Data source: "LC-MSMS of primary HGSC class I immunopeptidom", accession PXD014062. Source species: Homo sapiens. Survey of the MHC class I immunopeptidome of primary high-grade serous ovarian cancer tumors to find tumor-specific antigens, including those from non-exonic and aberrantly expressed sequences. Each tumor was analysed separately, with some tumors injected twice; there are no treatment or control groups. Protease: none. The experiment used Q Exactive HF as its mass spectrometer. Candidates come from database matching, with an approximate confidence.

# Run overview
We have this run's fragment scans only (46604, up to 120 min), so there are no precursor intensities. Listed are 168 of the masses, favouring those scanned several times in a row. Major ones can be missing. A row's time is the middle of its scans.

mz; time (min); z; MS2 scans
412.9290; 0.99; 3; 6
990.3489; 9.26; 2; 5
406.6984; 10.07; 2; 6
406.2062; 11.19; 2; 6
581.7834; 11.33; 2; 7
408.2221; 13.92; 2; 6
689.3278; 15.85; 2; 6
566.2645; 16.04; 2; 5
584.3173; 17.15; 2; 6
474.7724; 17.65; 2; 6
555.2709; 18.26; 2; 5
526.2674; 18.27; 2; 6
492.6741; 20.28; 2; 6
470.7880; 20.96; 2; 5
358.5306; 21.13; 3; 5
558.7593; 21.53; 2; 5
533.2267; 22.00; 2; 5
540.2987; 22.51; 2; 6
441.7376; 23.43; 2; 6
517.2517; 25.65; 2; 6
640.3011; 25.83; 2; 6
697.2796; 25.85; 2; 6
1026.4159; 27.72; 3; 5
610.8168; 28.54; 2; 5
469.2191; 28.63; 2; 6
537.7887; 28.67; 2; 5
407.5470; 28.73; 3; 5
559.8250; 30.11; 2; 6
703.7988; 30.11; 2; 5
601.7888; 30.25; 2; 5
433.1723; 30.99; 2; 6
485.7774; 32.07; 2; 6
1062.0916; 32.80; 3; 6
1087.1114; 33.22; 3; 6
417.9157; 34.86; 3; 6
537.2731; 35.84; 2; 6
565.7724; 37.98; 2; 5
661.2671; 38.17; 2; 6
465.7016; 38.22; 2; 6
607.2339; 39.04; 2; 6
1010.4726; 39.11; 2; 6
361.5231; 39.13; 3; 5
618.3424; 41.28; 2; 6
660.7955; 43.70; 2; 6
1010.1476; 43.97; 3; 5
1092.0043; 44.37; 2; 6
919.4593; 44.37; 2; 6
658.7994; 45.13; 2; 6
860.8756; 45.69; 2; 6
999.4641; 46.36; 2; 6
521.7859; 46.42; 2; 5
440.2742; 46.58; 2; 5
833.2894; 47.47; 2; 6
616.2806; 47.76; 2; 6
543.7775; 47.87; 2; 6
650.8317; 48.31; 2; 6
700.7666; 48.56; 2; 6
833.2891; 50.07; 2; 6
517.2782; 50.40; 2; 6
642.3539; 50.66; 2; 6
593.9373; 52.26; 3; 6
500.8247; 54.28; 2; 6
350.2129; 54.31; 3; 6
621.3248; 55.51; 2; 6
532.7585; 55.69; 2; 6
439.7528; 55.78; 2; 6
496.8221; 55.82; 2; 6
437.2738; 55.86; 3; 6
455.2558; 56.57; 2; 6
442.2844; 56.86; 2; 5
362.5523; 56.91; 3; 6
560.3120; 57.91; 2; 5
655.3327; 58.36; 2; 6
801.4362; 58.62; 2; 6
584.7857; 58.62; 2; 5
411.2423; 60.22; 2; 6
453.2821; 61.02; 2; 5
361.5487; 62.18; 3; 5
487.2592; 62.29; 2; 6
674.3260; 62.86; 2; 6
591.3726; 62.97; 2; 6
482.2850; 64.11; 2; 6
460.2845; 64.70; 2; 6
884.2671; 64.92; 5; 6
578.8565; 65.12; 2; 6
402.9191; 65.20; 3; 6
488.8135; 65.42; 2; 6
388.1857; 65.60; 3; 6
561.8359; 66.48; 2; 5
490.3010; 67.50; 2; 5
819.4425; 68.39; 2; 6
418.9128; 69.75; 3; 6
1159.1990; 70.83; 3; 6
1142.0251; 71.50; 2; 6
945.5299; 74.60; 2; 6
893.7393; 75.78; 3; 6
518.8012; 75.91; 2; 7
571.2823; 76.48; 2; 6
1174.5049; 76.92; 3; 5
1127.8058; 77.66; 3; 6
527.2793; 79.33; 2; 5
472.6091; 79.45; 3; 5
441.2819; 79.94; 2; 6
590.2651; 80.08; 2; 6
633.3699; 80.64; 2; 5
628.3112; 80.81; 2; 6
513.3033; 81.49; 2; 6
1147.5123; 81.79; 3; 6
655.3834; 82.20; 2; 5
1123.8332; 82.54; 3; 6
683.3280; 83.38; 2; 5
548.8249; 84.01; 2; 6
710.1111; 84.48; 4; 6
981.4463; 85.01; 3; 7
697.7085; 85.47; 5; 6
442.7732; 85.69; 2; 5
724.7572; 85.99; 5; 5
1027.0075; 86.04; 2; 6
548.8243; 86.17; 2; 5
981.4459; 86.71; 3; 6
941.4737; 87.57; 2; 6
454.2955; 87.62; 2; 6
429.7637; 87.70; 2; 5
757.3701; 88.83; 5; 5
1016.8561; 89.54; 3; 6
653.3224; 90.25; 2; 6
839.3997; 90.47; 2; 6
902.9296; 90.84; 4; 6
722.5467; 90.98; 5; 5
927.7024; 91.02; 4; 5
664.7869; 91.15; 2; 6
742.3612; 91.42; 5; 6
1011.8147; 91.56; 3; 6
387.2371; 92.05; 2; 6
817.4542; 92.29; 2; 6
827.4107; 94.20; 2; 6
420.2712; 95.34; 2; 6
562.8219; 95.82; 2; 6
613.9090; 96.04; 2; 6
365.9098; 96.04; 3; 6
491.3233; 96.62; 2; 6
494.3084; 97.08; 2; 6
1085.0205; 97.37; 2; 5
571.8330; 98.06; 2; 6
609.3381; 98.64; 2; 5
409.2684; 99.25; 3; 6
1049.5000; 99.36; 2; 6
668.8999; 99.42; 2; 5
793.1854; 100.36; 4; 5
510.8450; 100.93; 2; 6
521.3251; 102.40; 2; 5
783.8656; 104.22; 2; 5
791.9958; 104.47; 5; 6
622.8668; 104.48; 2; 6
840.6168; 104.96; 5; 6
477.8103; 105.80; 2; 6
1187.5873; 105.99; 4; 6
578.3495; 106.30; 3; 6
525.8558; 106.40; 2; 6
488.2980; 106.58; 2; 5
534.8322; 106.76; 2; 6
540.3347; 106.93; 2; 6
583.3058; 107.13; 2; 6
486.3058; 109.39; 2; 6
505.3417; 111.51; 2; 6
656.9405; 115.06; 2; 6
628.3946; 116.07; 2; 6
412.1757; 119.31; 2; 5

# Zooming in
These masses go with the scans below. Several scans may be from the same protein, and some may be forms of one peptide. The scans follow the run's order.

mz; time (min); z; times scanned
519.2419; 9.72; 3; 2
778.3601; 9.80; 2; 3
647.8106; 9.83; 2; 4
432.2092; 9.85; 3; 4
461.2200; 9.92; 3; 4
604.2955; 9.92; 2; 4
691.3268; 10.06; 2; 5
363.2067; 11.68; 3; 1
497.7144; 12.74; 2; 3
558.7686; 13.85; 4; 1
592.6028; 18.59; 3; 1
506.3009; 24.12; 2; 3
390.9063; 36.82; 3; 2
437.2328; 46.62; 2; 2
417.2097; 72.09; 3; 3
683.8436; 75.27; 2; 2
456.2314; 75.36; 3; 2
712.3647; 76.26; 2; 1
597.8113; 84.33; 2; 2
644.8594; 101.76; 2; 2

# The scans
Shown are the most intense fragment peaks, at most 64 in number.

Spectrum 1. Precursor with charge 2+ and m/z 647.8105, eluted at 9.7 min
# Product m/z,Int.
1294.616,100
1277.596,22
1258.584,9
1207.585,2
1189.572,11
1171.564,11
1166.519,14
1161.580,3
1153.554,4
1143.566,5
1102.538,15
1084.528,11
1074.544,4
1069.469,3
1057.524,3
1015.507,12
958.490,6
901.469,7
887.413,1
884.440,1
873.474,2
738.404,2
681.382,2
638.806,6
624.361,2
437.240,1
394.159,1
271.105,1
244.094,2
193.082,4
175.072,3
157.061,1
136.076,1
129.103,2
Top candidate: KPRNQGGYGGSSS
Confidence: 0.99
Other possibilities: none
Assignments:
- y2, 193.082
- y5, 394.159
- y11, 1069.469
- y12, 1166.519
- b5, 624.361
- b6, 681.382
- b7, 738.404
- b8, 901.469
- b9, 958.490
- b10, 1015.507
- b11, 1102.538
- b12, 1189.572
- y2-H2O, 175.072
- b8-NH3, 884.440
- b11-H2O, 1084.528
- b12-H2O, 1171.564
- a8, 873.474
- a11, 1074.544
- a12, 1161.580
- precursor-H2O++, 638.806
- precursor, 1294.616
- Imm-Y, 136.076

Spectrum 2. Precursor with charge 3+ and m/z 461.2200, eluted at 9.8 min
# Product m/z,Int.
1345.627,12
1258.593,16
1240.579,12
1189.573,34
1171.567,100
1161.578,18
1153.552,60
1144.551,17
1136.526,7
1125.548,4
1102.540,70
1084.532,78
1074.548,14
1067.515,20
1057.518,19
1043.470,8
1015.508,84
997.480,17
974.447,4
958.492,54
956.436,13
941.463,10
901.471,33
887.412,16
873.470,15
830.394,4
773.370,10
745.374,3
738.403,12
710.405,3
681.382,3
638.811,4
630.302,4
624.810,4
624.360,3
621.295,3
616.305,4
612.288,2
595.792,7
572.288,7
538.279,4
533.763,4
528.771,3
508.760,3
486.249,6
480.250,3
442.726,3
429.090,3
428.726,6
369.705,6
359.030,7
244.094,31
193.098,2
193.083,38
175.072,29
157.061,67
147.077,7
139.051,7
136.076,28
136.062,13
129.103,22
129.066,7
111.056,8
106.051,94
Compared with scan 1, this peptide measures about 87.03 Da heavier. Recurring here: scan 1's b6, b7, b8, b9, b10, b11, b12 and y2.
Top candidate: KPRNQGGYGGSSSS
Confidence: 0.99
Other possibilities: none
Assignments:
- y1, 106.051
- y2, 193.083
- b5, 624.360
- b6, 681.382
- b7, 738.403
- b7++, 369.705
- b8, 901.471
- b9, 958.492
- b10, 1015.508
- b11, 1102.540
- b12, 1189.573
- b13++, 638.811
- y2-H2O, 175.072
- b8-NH3++, 442.726
- b9-NH3, 941.463
- b11-H2O, 1084.532
- b12-H2O, 1171.567
- b13-H2O, 1258.593
- b13-NH3++, 630.302
- a7, 710.405
- a8, 873.470
- a11, 1074.548
- a12, 1161.578
- Imm-Y, 136.076

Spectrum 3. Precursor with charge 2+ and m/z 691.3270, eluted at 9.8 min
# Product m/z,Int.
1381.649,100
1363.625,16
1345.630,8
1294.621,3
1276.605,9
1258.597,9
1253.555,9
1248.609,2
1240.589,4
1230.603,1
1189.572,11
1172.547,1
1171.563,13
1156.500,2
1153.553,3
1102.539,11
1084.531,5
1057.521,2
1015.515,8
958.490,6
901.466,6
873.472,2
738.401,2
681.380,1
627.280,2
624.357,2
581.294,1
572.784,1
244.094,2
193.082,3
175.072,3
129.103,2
The same neutral mass as scan 2, at another charge and at about the same time. Recurring here: that scan's b6, b7, b8, b9, b10, b11, b12 and y2.
Top candidate: KPRNQGGYGGSSSS
Confidence: 0.99
Other possibilities: none
Assignments:
- y2, 193.082
- y12, 1156.500
- y13, 1253.555
- y13++, 627.280
- b5, 624.357
- b6, 681.380
- b7, 738.401
- b8, 901.466
- b9, 958.490
- b10, 1015.515
- b11, 1102.539
- b12, 1189.572
- b13, 1276.605
- y2-H2O, 175.072
- b11-H2O, 1084.531
- b12-H2O, 1171.563
- b12-NH3, 1172.547
- b13-H2O, 1258.597
- a8, 873.472
- a13, 1248.609
- precursor, 1381.649

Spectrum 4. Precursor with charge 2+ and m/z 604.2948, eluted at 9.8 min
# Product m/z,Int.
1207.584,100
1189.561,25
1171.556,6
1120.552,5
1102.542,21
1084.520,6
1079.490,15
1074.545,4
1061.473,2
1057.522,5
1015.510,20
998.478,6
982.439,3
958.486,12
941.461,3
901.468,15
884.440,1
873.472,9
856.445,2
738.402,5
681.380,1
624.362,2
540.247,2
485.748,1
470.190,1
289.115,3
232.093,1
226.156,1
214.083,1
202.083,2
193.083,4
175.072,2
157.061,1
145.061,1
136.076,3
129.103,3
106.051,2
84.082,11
Against scan 1, the neutral mass is about 87.03 Da lighter. Recurring here: that scan's b5, b6, b7, b8, b9, b10, b11 and y2. Moved by the same mass: that scan's y11 to 982.439 (y10 here), y12 to 1079.490 (y11 here).
Top candidate: KPRNQGGYGGSS
Confidence: 0.99
Other possibilities: none
Assignments:
- y1, 106.051
- y2, 193.083
- y5, 470.190
- y10, 982.439
- y11, 1079.490
- y11++, 540.247
- b2, 226.156
- b5, 624.362
- b6, 681.380
- b7, 738.402
- b8, 901.468
- b9, 958.486
- b10, 1015.510
- b11, 1102.542
- y2-H2O, 175.072
- y3-H2O, 232.093
- y4-H2O, 289.115
- y11-H2O, 1061.473
- b8-NH3, 884.440
- b9-NH3, 941.461
- b10-NH3, 998.478
- a8, 873.472
- a11, 1074.545
- precursor, 1207.584
- int(GS), 145.061
- int(GGS), 202.083
- Imm-K-NH3, 84.082
- Imm-Y, 136.076

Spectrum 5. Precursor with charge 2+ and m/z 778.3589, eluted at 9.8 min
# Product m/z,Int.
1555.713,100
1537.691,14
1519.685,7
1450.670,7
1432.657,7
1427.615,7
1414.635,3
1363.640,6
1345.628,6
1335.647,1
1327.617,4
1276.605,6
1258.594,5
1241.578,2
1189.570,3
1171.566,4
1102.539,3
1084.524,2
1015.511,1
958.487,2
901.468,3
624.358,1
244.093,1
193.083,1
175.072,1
Relative to scan 3, the neutral mass is about 174.06 Da heavier. Shared peaks include scan 3's b5, b8, b9, b10, b11, b12, b13 and y2. Shifted by that mass: scan 3's y13 to 1427.615 (y15 here).
Top candidate: KPRNQGGYGGSSSSSS
Confidence: 0.99
Other possibilities: none
Assignments:
- y2, 193.083
- y15, 1427.615
- b5, 624.358
- b8, 901.468
- b9, 958.487
- b10, 1015.511
- b11, 1102.539
- b12, 1189.570
- b13, 1276.605
- b14, 1363.640
- b15, 1450.670
- y2-H2O, 175.072
- b11-H2O, 1084.524
- b12-H2O, 1171.566
- b13-H2O, 1258.594
- b14-H2O, 1345.628
- b15-H2O, 1432.657
- a14, 1335.647
- precursor, 1555.713

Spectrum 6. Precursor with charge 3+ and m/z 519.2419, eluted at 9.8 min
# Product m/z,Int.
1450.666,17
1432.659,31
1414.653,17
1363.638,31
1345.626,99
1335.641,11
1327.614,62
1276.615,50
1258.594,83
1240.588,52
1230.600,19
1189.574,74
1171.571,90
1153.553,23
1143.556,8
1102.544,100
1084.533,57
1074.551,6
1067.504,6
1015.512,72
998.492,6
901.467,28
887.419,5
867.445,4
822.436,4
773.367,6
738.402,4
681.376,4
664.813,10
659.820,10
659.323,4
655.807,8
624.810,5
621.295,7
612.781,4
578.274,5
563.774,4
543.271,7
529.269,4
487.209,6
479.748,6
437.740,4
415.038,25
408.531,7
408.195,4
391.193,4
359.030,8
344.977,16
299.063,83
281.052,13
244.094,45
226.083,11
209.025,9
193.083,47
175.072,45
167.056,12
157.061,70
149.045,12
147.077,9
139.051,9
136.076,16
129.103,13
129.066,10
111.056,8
Same neutral mass as scan 5, in a different charge state and at about the same time. Shared peaks include that scan's b8, b10, b11, b12, b13, b14, b15 and y2.
Top candidate: KPRNQGGYGGSSSSSS
Confidence: 0.99
Other possibilities: none
Assignments:
- y2, 193.083
- b6, 681.376
- b7, 738.402
- b8, 901.467
- b9++, 479.748
- b10, 1015.512
- b11, 1102.544
- b12, 1189.574
- b13, 1276.615
- b14, 1363.638
- b15, 1450.666
- y2-H2O, 175.072
- b10-NH3, 998.492
- b11-H2O, 1084.533
- b12-H2O, 1171.571
- b13-H2O, 1258.594
- b14-H2O, 1345.626
- b15-H2O, 1432.659
- a11, 1074.551
- a14, 1335.641
- Imm-Y, 136.076

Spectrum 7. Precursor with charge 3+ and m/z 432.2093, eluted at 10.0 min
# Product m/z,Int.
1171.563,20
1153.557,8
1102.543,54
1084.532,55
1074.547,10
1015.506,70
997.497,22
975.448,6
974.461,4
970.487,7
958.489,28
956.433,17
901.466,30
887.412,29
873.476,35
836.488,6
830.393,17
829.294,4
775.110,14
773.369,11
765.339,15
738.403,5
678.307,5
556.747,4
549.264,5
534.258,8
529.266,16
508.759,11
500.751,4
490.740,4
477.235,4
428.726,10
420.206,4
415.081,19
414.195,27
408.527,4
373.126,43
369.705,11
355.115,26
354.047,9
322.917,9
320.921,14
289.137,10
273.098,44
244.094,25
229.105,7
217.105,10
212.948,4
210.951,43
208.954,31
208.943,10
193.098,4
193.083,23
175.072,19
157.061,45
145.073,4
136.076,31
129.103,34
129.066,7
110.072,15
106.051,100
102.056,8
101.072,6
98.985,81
The same neutral mass as scan 1, in a different charge state and at about the same time. The peaks in common include scan 1's b7, b8, b9, b10, b11 and y2.
Top candidate: KPRNQGGYGGSSS
Confidence: 0.99
Other possibilities: none
Assignments:
- y1, 106.051
- y2, 193.083
- b7, 738.403
- b7++, 369.705
- b8, 901.466
- b9, 958.489
- b10, 1015.506
- b11, 1102.543
- y2-H2O, 175.072
- b10-H2O, 997.497
- b11-H2O, 1084.532
- b12-H2O, 1171.563
- a8, 873.476
- a11, 1074.547
- Imm-Q, 101.072
- Imm-Y, 136.076

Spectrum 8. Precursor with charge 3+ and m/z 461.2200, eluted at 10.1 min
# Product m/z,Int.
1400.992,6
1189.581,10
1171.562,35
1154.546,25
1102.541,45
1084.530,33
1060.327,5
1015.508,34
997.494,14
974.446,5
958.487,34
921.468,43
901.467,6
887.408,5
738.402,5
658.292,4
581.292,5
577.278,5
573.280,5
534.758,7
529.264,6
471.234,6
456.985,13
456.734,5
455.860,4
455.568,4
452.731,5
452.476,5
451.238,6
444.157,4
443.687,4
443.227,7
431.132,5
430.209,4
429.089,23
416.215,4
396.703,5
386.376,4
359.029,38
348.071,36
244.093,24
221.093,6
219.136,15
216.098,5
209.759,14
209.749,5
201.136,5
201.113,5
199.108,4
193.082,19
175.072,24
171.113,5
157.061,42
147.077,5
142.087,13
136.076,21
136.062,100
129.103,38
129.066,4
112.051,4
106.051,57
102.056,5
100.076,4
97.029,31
The same precursor as scan 2 and at about the same time. Recurring here: that scan's b7, b8, b9, b10, b11, b12, y1 and y2.
Top candidate: KPRNQGGYGGSSSS
Confidence: 0.99
Other possibilities: none
Assignments:
- y1, 106.051
- y2, 193.082
- b7, 738.402
- b8, 901.467
- b8++, 451.238
- b9, 958.487
- b10, 1015.508
- b11, 1102.541
- b12, 1189.581
- y2-H2O, 175.072
- b9-NH3++, 471.234
- b10-H2O, 997.494
- b11-H2O, 1084.530
- b12-H2O, 1171.562
- Imm-Y, 136.076

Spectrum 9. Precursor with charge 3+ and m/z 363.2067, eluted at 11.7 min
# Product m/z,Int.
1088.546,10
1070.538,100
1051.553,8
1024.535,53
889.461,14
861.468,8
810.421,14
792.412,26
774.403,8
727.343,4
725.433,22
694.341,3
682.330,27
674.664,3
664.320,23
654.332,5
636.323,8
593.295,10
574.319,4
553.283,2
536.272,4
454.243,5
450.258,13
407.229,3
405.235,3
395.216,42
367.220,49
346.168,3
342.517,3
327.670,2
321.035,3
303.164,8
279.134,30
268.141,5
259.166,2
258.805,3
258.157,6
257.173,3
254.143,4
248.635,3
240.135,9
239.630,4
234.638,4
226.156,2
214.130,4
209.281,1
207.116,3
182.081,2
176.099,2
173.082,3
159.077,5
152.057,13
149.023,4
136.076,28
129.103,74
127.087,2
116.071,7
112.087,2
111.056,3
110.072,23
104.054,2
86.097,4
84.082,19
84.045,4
Top candidate: RTHTGKKPY
Confidence: 0.90
Other possibilities: RTHSAKKPY 0.05
Another sequence also explains some of the peaks.
Assignments for the leading candidate:
- y1, 182.081
- y2, 279.134
- y3, 407.229
- b2, 258.157
- b3, 395.216
- b4++, 248.635
- b5, 553.283
- b4-H2O++, 239.630
- b5-H2O++, 268.141
- a3, 367.220
- Imm-K-NH3, 84.082
- Imm-H, 110.072
- Imm-R-NH3, 112.087
- Imm-Y, 136.076

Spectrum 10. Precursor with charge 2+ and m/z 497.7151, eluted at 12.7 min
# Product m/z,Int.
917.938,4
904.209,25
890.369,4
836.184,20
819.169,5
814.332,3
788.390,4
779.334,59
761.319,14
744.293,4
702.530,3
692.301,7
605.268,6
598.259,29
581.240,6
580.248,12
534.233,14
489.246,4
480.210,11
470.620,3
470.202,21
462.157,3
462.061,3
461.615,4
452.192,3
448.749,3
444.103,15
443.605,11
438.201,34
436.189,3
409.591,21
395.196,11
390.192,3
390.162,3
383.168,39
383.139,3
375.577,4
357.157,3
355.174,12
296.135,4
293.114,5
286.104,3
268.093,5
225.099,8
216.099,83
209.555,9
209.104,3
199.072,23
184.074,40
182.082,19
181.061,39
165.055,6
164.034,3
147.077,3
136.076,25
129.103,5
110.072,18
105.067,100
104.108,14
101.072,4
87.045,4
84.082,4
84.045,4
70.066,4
Top candidate: SQSSAHSQY
Confidence: 0.99
Other possibilities: none
Assignments:
- y1, 182.082
- y4, 534.233
- y5, 605.268
- y6, 692.301
- y7, 779.334
- b2, 216.099
- b4, 390.162
- b6, 598.259
- y2-NH3, 293.114
- y7-H2O, 761.319
- y8-NH3, 890.369
- b2-NH3, 199.072
- b3-NH3, 286.104
- b6-H2O, 580.248
- int(SAH), 296.135
- int(SSAH), 383.168
- Imm-Q-NH3, 84.045
- Imm-Q, 101.072
- Imm-H, 110.072
- Imm-Y, 136.076

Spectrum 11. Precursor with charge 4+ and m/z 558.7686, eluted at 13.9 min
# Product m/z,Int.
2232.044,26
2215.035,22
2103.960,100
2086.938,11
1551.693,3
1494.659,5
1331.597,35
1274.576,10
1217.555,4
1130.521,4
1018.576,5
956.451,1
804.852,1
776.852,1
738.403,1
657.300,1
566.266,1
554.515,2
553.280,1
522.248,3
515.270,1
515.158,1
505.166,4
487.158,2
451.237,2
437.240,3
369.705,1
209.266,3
Against scan 2, the neutral mass is about 850.41 Da heavier. Shared peaks include scan 2's b7 and b7++. Moved by the same mass: that scan's y1 to 956.451 (y9 here).
Top candidate: KPRNQGGYGGSSSSSSYGSGRR
Confidence: 0.90
Other possibilities: none
Assignments:
- y9, 956.451
- y10++, 522.248
- y11, 1130.521
- y12, 1217.555
- y13, 1274.576
- y14, 1331.597
- y15, 1494.659
- y16, 1551.693
- y17++, 804.852
- y21, 2103.960
- b7, 738.403
- b7++, 369.705
- b8++, 451.237
- y5-NH3, 515.270
- y14-H2O++, 657.300
- y21-NH3, 2086.938
- precursor-NH3++++, 554.515
- precursor, 2232.044

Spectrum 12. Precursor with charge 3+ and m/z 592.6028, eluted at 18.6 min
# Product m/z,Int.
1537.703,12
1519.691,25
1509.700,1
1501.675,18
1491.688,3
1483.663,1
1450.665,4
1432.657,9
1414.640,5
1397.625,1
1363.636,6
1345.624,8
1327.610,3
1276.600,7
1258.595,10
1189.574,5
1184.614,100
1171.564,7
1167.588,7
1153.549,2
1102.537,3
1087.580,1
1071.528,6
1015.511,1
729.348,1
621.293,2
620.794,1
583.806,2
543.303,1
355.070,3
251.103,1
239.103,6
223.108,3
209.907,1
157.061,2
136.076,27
Compared with scan 6, the neutral mass is about 220.08 Da heavier. Recurring here: scan 6's b10, b11, b12, b13, b14 and b15.
Top candidate: KPRNQGGYGGSSSSSSYG
Confidence: 0.90
Other possibilities: none
Assignments:
- y2, 239.103
- b10, 1015.511
- b11, 1102.537
- b12, 1189.574
- b13, 1276.600
- b14, 1363.636
- b15, 1450.665
- b16, 1537.703
- b12-H2O, 1171.564
- b13-H2O, 1258.595
- b14-H2O, 1345.624
- b15-H2O, 1432.657
- b16-H2O, 1519.691
- a16, 1509.700
- int(SY-CO), 223.108
- int(SY), 251.103
- Imm-Y, 136.076

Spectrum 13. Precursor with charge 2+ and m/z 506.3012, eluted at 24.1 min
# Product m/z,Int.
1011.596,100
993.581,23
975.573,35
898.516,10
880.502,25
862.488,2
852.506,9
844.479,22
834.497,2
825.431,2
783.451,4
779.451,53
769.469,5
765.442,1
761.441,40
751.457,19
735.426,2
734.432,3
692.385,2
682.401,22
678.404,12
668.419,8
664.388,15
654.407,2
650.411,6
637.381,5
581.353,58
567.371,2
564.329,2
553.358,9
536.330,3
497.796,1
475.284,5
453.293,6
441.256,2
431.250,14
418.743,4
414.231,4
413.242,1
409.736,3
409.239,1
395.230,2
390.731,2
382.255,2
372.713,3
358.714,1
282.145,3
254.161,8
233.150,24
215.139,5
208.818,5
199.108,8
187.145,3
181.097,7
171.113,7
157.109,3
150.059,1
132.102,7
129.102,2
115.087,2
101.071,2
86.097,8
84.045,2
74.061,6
Top candidate: RPKAQPTTL
Confidence: 0.99
Other possibilities: none
Assignments:
- y1, 132.102
- y2, 233.150
- y4, 431.250
- b2, 254.161
- b3, 382.255
- b4, 453.293
- b5, 581.353
- b6, 678.404
- b7, 779.451
- b8, 880.502
- y2-H2O, 215.139
- y4-H2O, 413.242
- b5-NH3, 564.329
- b7-H2O, 761.441
- b8-H2O, 862.488
- a5, 553.358
- a6, 650.411
- a7, 751.457
- a8, 852.506
- precursor, 1011.596
- int(PT-CO), 171.113
- int(PT-H2O), 181.097
- int(PT), 199.108
- Imm-T, 74.061
- Imm-Q-NH3, 84.045
- Imm-L/I, 86.097
- Imm-Q, 101.071

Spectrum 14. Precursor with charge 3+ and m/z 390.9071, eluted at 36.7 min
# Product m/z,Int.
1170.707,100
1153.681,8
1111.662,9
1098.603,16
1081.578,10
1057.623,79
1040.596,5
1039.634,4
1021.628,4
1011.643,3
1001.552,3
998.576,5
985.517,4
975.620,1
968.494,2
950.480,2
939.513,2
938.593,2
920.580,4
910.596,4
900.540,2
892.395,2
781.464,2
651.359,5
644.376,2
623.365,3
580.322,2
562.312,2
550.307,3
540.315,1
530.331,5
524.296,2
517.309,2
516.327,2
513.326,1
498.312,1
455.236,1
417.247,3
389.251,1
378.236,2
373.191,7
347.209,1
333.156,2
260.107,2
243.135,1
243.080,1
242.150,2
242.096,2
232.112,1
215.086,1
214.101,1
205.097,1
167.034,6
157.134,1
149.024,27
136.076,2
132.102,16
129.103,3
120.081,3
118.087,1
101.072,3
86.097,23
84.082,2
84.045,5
Top candidate: RVRELQTRL
Confidence: 0.90
Other possibilities: none
Assignments:
- y1, 132.102
- y3, 389.251
- y4, 517.309
- b4-NH3, 524.296
- precursor, 1170.707
- Imm-E-H2O, 84.045
- Imm-L/I, 86.097
- Imm-Q, 101.072

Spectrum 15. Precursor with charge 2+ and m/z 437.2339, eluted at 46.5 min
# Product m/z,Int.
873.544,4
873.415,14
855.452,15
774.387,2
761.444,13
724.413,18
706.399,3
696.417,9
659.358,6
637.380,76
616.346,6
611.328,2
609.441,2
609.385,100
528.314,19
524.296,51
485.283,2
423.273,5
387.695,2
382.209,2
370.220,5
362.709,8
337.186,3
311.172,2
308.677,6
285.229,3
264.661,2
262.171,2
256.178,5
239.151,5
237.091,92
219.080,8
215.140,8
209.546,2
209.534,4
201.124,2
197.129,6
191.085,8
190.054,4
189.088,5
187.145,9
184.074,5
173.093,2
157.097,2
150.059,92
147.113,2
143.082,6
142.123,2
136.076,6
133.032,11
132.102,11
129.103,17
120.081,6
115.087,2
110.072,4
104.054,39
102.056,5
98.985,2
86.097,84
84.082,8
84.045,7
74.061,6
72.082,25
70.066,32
Top candidate: VRGGPGLSM
Confidence: 0.99
Other possibilities: none
Assignments:
- y1, 150.059
- y2, 237.091
- y8, 774.387
- b2, 256.178
- b4, 370.220
- b6, 524.296
- b7, 637.380
- b8, 724.413
- b8++, 362.709
- y2-H2O, 219.080
- b2-NH3, 239.151
- b8-H2O, 706.399
- a7, 609.385
- a8, 696.417
- int(LS), 201.124
- Imm-P, 70.066
- Imm-V, 72.082
- Imm-L/I, 86.097
- Imm-M, 104.054

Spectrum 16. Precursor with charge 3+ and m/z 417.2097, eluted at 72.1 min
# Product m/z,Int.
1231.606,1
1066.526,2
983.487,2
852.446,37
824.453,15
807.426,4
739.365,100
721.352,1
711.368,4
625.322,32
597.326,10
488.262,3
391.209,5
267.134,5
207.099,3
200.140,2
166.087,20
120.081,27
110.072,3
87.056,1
Top candidate: RAYPHNLMTF
Confidence: 0.99
Other possibilities: none
Assignments:
- y1, 166.087
- y2, 267.134
- b3, 391.209
- b4, 488.262
- b5, 625.322
- b6, 739.365
- b7, 852.446
- b8, 983.487
- b6-H2O, 721.352
- b9-H2O, 1066.526
- a5, 597.326
- a6, 711.368
- a7, 824.453
- Imm-N, 87.056
- Imm-H, 110.072
- Imm-F, 120.081

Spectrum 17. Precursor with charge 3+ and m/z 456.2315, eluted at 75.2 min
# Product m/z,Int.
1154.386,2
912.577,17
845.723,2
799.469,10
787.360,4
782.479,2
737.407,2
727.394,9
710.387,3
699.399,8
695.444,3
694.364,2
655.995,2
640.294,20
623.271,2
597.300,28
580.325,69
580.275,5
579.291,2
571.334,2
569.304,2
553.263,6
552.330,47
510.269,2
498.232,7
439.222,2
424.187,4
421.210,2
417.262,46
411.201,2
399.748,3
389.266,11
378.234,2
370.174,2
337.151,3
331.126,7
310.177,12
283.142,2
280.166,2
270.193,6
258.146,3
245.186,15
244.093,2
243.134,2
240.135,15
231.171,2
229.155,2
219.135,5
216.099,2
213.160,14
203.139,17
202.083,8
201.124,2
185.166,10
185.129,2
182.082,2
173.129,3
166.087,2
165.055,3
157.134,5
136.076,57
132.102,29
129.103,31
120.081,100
Top candidate: RLFYFSNEKY
Confidence: 0.99
Other possibilities: none
Assignments:
- y1, 182.082
- y2, 310.177
- y3, 439.222
- y4, 553.263
- y5, 640.294
- y6, 787.360
- b2, 270.193
- b3, 417.262
- b4, 580.325
- b5, 727.394
- y3-H2O, 421.210
- y5-NH3, 623.271
- a3, 389.266
- a4, 552.330
- a5, 699.399
- int(SN), 202.083
- int(NE-CO), 216.099
- int(EK-H2O), 240.135
- int(NE), 244.093
- int(EK), 258.146
- int(SNE), 331.126
- Imm-F, 120.081
- Imm-Y, 136.076

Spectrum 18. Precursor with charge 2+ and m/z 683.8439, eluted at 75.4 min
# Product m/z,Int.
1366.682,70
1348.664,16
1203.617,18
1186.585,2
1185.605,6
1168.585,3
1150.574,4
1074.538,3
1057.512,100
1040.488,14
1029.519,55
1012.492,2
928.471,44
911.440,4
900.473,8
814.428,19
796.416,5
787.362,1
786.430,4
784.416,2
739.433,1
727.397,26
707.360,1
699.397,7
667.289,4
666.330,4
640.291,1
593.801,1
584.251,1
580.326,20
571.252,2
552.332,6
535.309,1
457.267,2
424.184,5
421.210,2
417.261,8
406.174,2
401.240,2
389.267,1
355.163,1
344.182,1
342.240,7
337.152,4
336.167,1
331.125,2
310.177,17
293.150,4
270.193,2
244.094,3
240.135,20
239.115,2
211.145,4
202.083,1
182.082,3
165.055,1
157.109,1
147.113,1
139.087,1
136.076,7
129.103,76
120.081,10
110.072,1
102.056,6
Same neutral mass as scan 17, at another charge and at about the same time. Shared peaks include scan 17's b2, b3, b4, b5, y1, y2, y5 and y6.
Top candidate: RLFYFSNEKY
Confidence: 0.99
Other possibilities: none
Assignments:
- y1, 182.082
- y2, 310.177
- y5, 640.291
- y6, 787.362
- b2, 270.193
- b3, 417.261
- b4, 580.326
- b5, 727.397
- b6, 814.428
- b7, 928.471
- b8, 1057.512
- b9, 1185.605
- y2-NH3, 293.150
- y3-H2O, 421.210
- b6-H2O, 796.416
- b7-NH3, 911.440
- b8-NH3, 1040.488
- b9-NH3, 1168.585
- a3, 389.267
- a4, 552.332
- a5, 699.397
- a6, 786.430
- a7, 900.473
- a8, 1029.519
- precursor, 1366.682
- int(SN), 202.083
- int(NE), 244.094
- int(SNE), 331.125
- Imm-E, 102.056
- Imm-F, 120.081
- Imm-Y, 136.076

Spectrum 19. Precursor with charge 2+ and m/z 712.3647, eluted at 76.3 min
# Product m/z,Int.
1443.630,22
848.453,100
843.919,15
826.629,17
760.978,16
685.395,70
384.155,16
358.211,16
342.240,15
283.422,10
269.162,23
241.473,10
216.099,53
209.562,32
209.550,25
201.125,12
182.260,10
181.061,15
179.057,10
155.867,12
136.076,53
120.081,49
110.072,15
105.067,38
Top candidate: SQFNVYEVVNPK
Confidence: 0.80
Other possibilities: none
Assignments:
- y3, 358.211
- y6, 685.395
- y7, 848.453
- b2, 216.099
- Imm-F, 120.081
- Imm-Y, 136.076

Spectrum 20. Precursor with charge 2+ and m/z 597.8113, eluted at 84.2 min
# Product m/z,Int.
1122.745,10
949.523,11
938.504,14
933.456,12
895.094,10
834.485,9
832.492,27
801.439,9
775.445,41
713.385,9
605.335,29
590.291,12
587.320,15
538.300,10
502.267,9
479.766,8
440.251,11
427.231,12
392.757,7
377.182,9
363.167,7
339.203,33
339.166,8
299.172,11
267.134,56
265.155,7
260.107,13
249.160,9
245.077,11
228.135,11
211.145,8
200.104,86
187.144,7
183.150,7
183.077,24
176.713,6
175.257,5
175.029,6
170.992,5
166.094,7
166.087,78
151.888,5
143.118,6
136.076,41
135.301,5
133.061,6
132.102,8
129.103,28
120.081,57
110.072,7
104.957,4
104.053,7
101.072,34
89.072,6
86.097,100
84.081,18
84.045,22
Top candidate: AQVQYPLQTF
Confidence: 0.99
Other possibilities: none
Assignments:
- y1, 166.087
- y2, 267.134
- y5, 605.335
- b2, 200.104
- b3, 299.172
- b4, 427.231
- b5, 590.291
- y3-H2O, 377.182
- y5-H2O, 587.320
- b2-NH3, 183.077
- int(PL-CO), 183.150
- int(PL), 211.145
- int(QV), 228.135
- int(PLQ), 339.203
- int(PLQT), 440.251
- int(QYPL), 502.267
- Imm-Q-NH3, 84.045
- Imm-L/I, 86.097
- Imm-Q, 101.072
- Imm-F, 120.081
- Imm-Y, 136.076

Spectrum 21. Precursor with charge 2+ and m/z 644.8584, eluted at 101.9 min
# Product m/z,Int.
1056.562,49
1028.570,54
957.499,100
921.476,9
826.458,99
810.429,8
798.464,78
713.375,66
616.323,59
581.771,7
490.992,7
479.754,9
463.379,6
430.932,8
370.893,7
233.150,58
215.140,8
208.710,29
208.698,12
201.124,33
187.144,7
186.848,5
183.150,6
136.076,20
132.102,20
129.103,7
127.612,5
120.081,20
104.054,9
Top candidate: TPRFNPIMVTL
Confidence: 0.99
Other possibilities: none
Assignments:
- y1, 132.102
- y2, 233.150
- b5, 616.323
- b6, 713.375
- b7, 826.458
- b8, 957.499
- b9, 1056.562
- y2-H2O, 215.140
- a7, 798.464
- a9, 1028.570
- int(VT), 201.124
- Imm-M, 104.054
- Imm-F, 120.081

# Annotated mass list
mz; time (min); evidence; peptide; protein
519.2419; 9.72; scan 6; KPRNQGGYGGSSSSSS; HNRNPA1 (or a close relative)
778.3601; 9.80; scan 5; KPRNQGGYGGSSSSSS; HNRNPA1 (or a close relative)
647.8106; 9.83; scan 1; KPRNQGGYGGSSS; HNRNPA1 (or a close relative)
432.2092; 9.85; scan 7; KPRNQGGYGGSSS; HNRNPA1 (or a close relative)
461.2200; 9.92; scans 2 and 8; KPRNQGGYGGSSSS; HNRNPA1 (or a close relative)
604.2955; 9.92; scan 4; KPRNQGGYGGSS; HNRNPA1 (or a close relative)
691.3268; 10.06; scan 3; KPRNQGGYGGSSSS; HNRNPA1 (or a close relative)
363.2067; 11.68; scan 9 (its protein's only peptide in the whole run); RTHTGKKPY; ZNF605 (or a close relative) (rests on one peptide)
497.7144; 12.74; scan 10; SQSSAHSQY; TAB2
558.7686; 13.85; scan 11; KPRNQGGYGGSSSSSSYGSGRR; HNRNPA1 (or a close relative)
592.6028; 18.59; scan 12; KPRNQGGYGGSSSSSSYG; HNRNPA1 (or a close relative)
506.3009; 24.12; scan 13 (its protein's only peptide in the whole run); RPKAQPTTL; MED27 (rests on one peptide)
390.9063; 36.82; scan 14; RVRELQTRL; MCC
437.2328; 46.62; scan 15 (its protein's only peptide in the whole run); VRGGPGLSM; NTN1 (rests on one peptide)
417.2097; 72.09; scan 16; RAYPHNLMTF; TRAM1
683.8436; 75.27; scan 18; RLFYFSNEKY; TRAM1
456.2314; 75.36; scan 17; RLFYFSNEKY; TRAM1
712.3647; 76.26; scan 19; SQFNVYEVVNPK (uncertain); CPNE8, if the peptide is right
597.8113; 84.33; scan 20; AQVQYPLQTF; ASNS
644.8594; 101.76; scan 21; TPRFNPIMVTL; TAB2

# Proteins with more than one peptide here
- Scans 1, 2, 3, 4, 5, 6, 7, 8, 11 and 12: 6 peptides of Heterogeneous nuclear ribonucleoprotein A1 (HNRNPA1, P09651). These scans cover residues 350-371 of its 372 residues. Each could also come from a close relative.
- Scans 10 and 21: 2 peptides of TGF-beta-activated kinase 1 and MAP3K7-binding protein 2 (TAB2, Q9NYJ8). These scans cover residues 171-181 and 304-312 of its 693 residues.
- Scans 16, 17 and 18: 2 peptides of Translocating chain-associated membrane protein 1 (TRAM1, Q15629). These scans cover residues 154-163 and 237-246 of its 374 residues.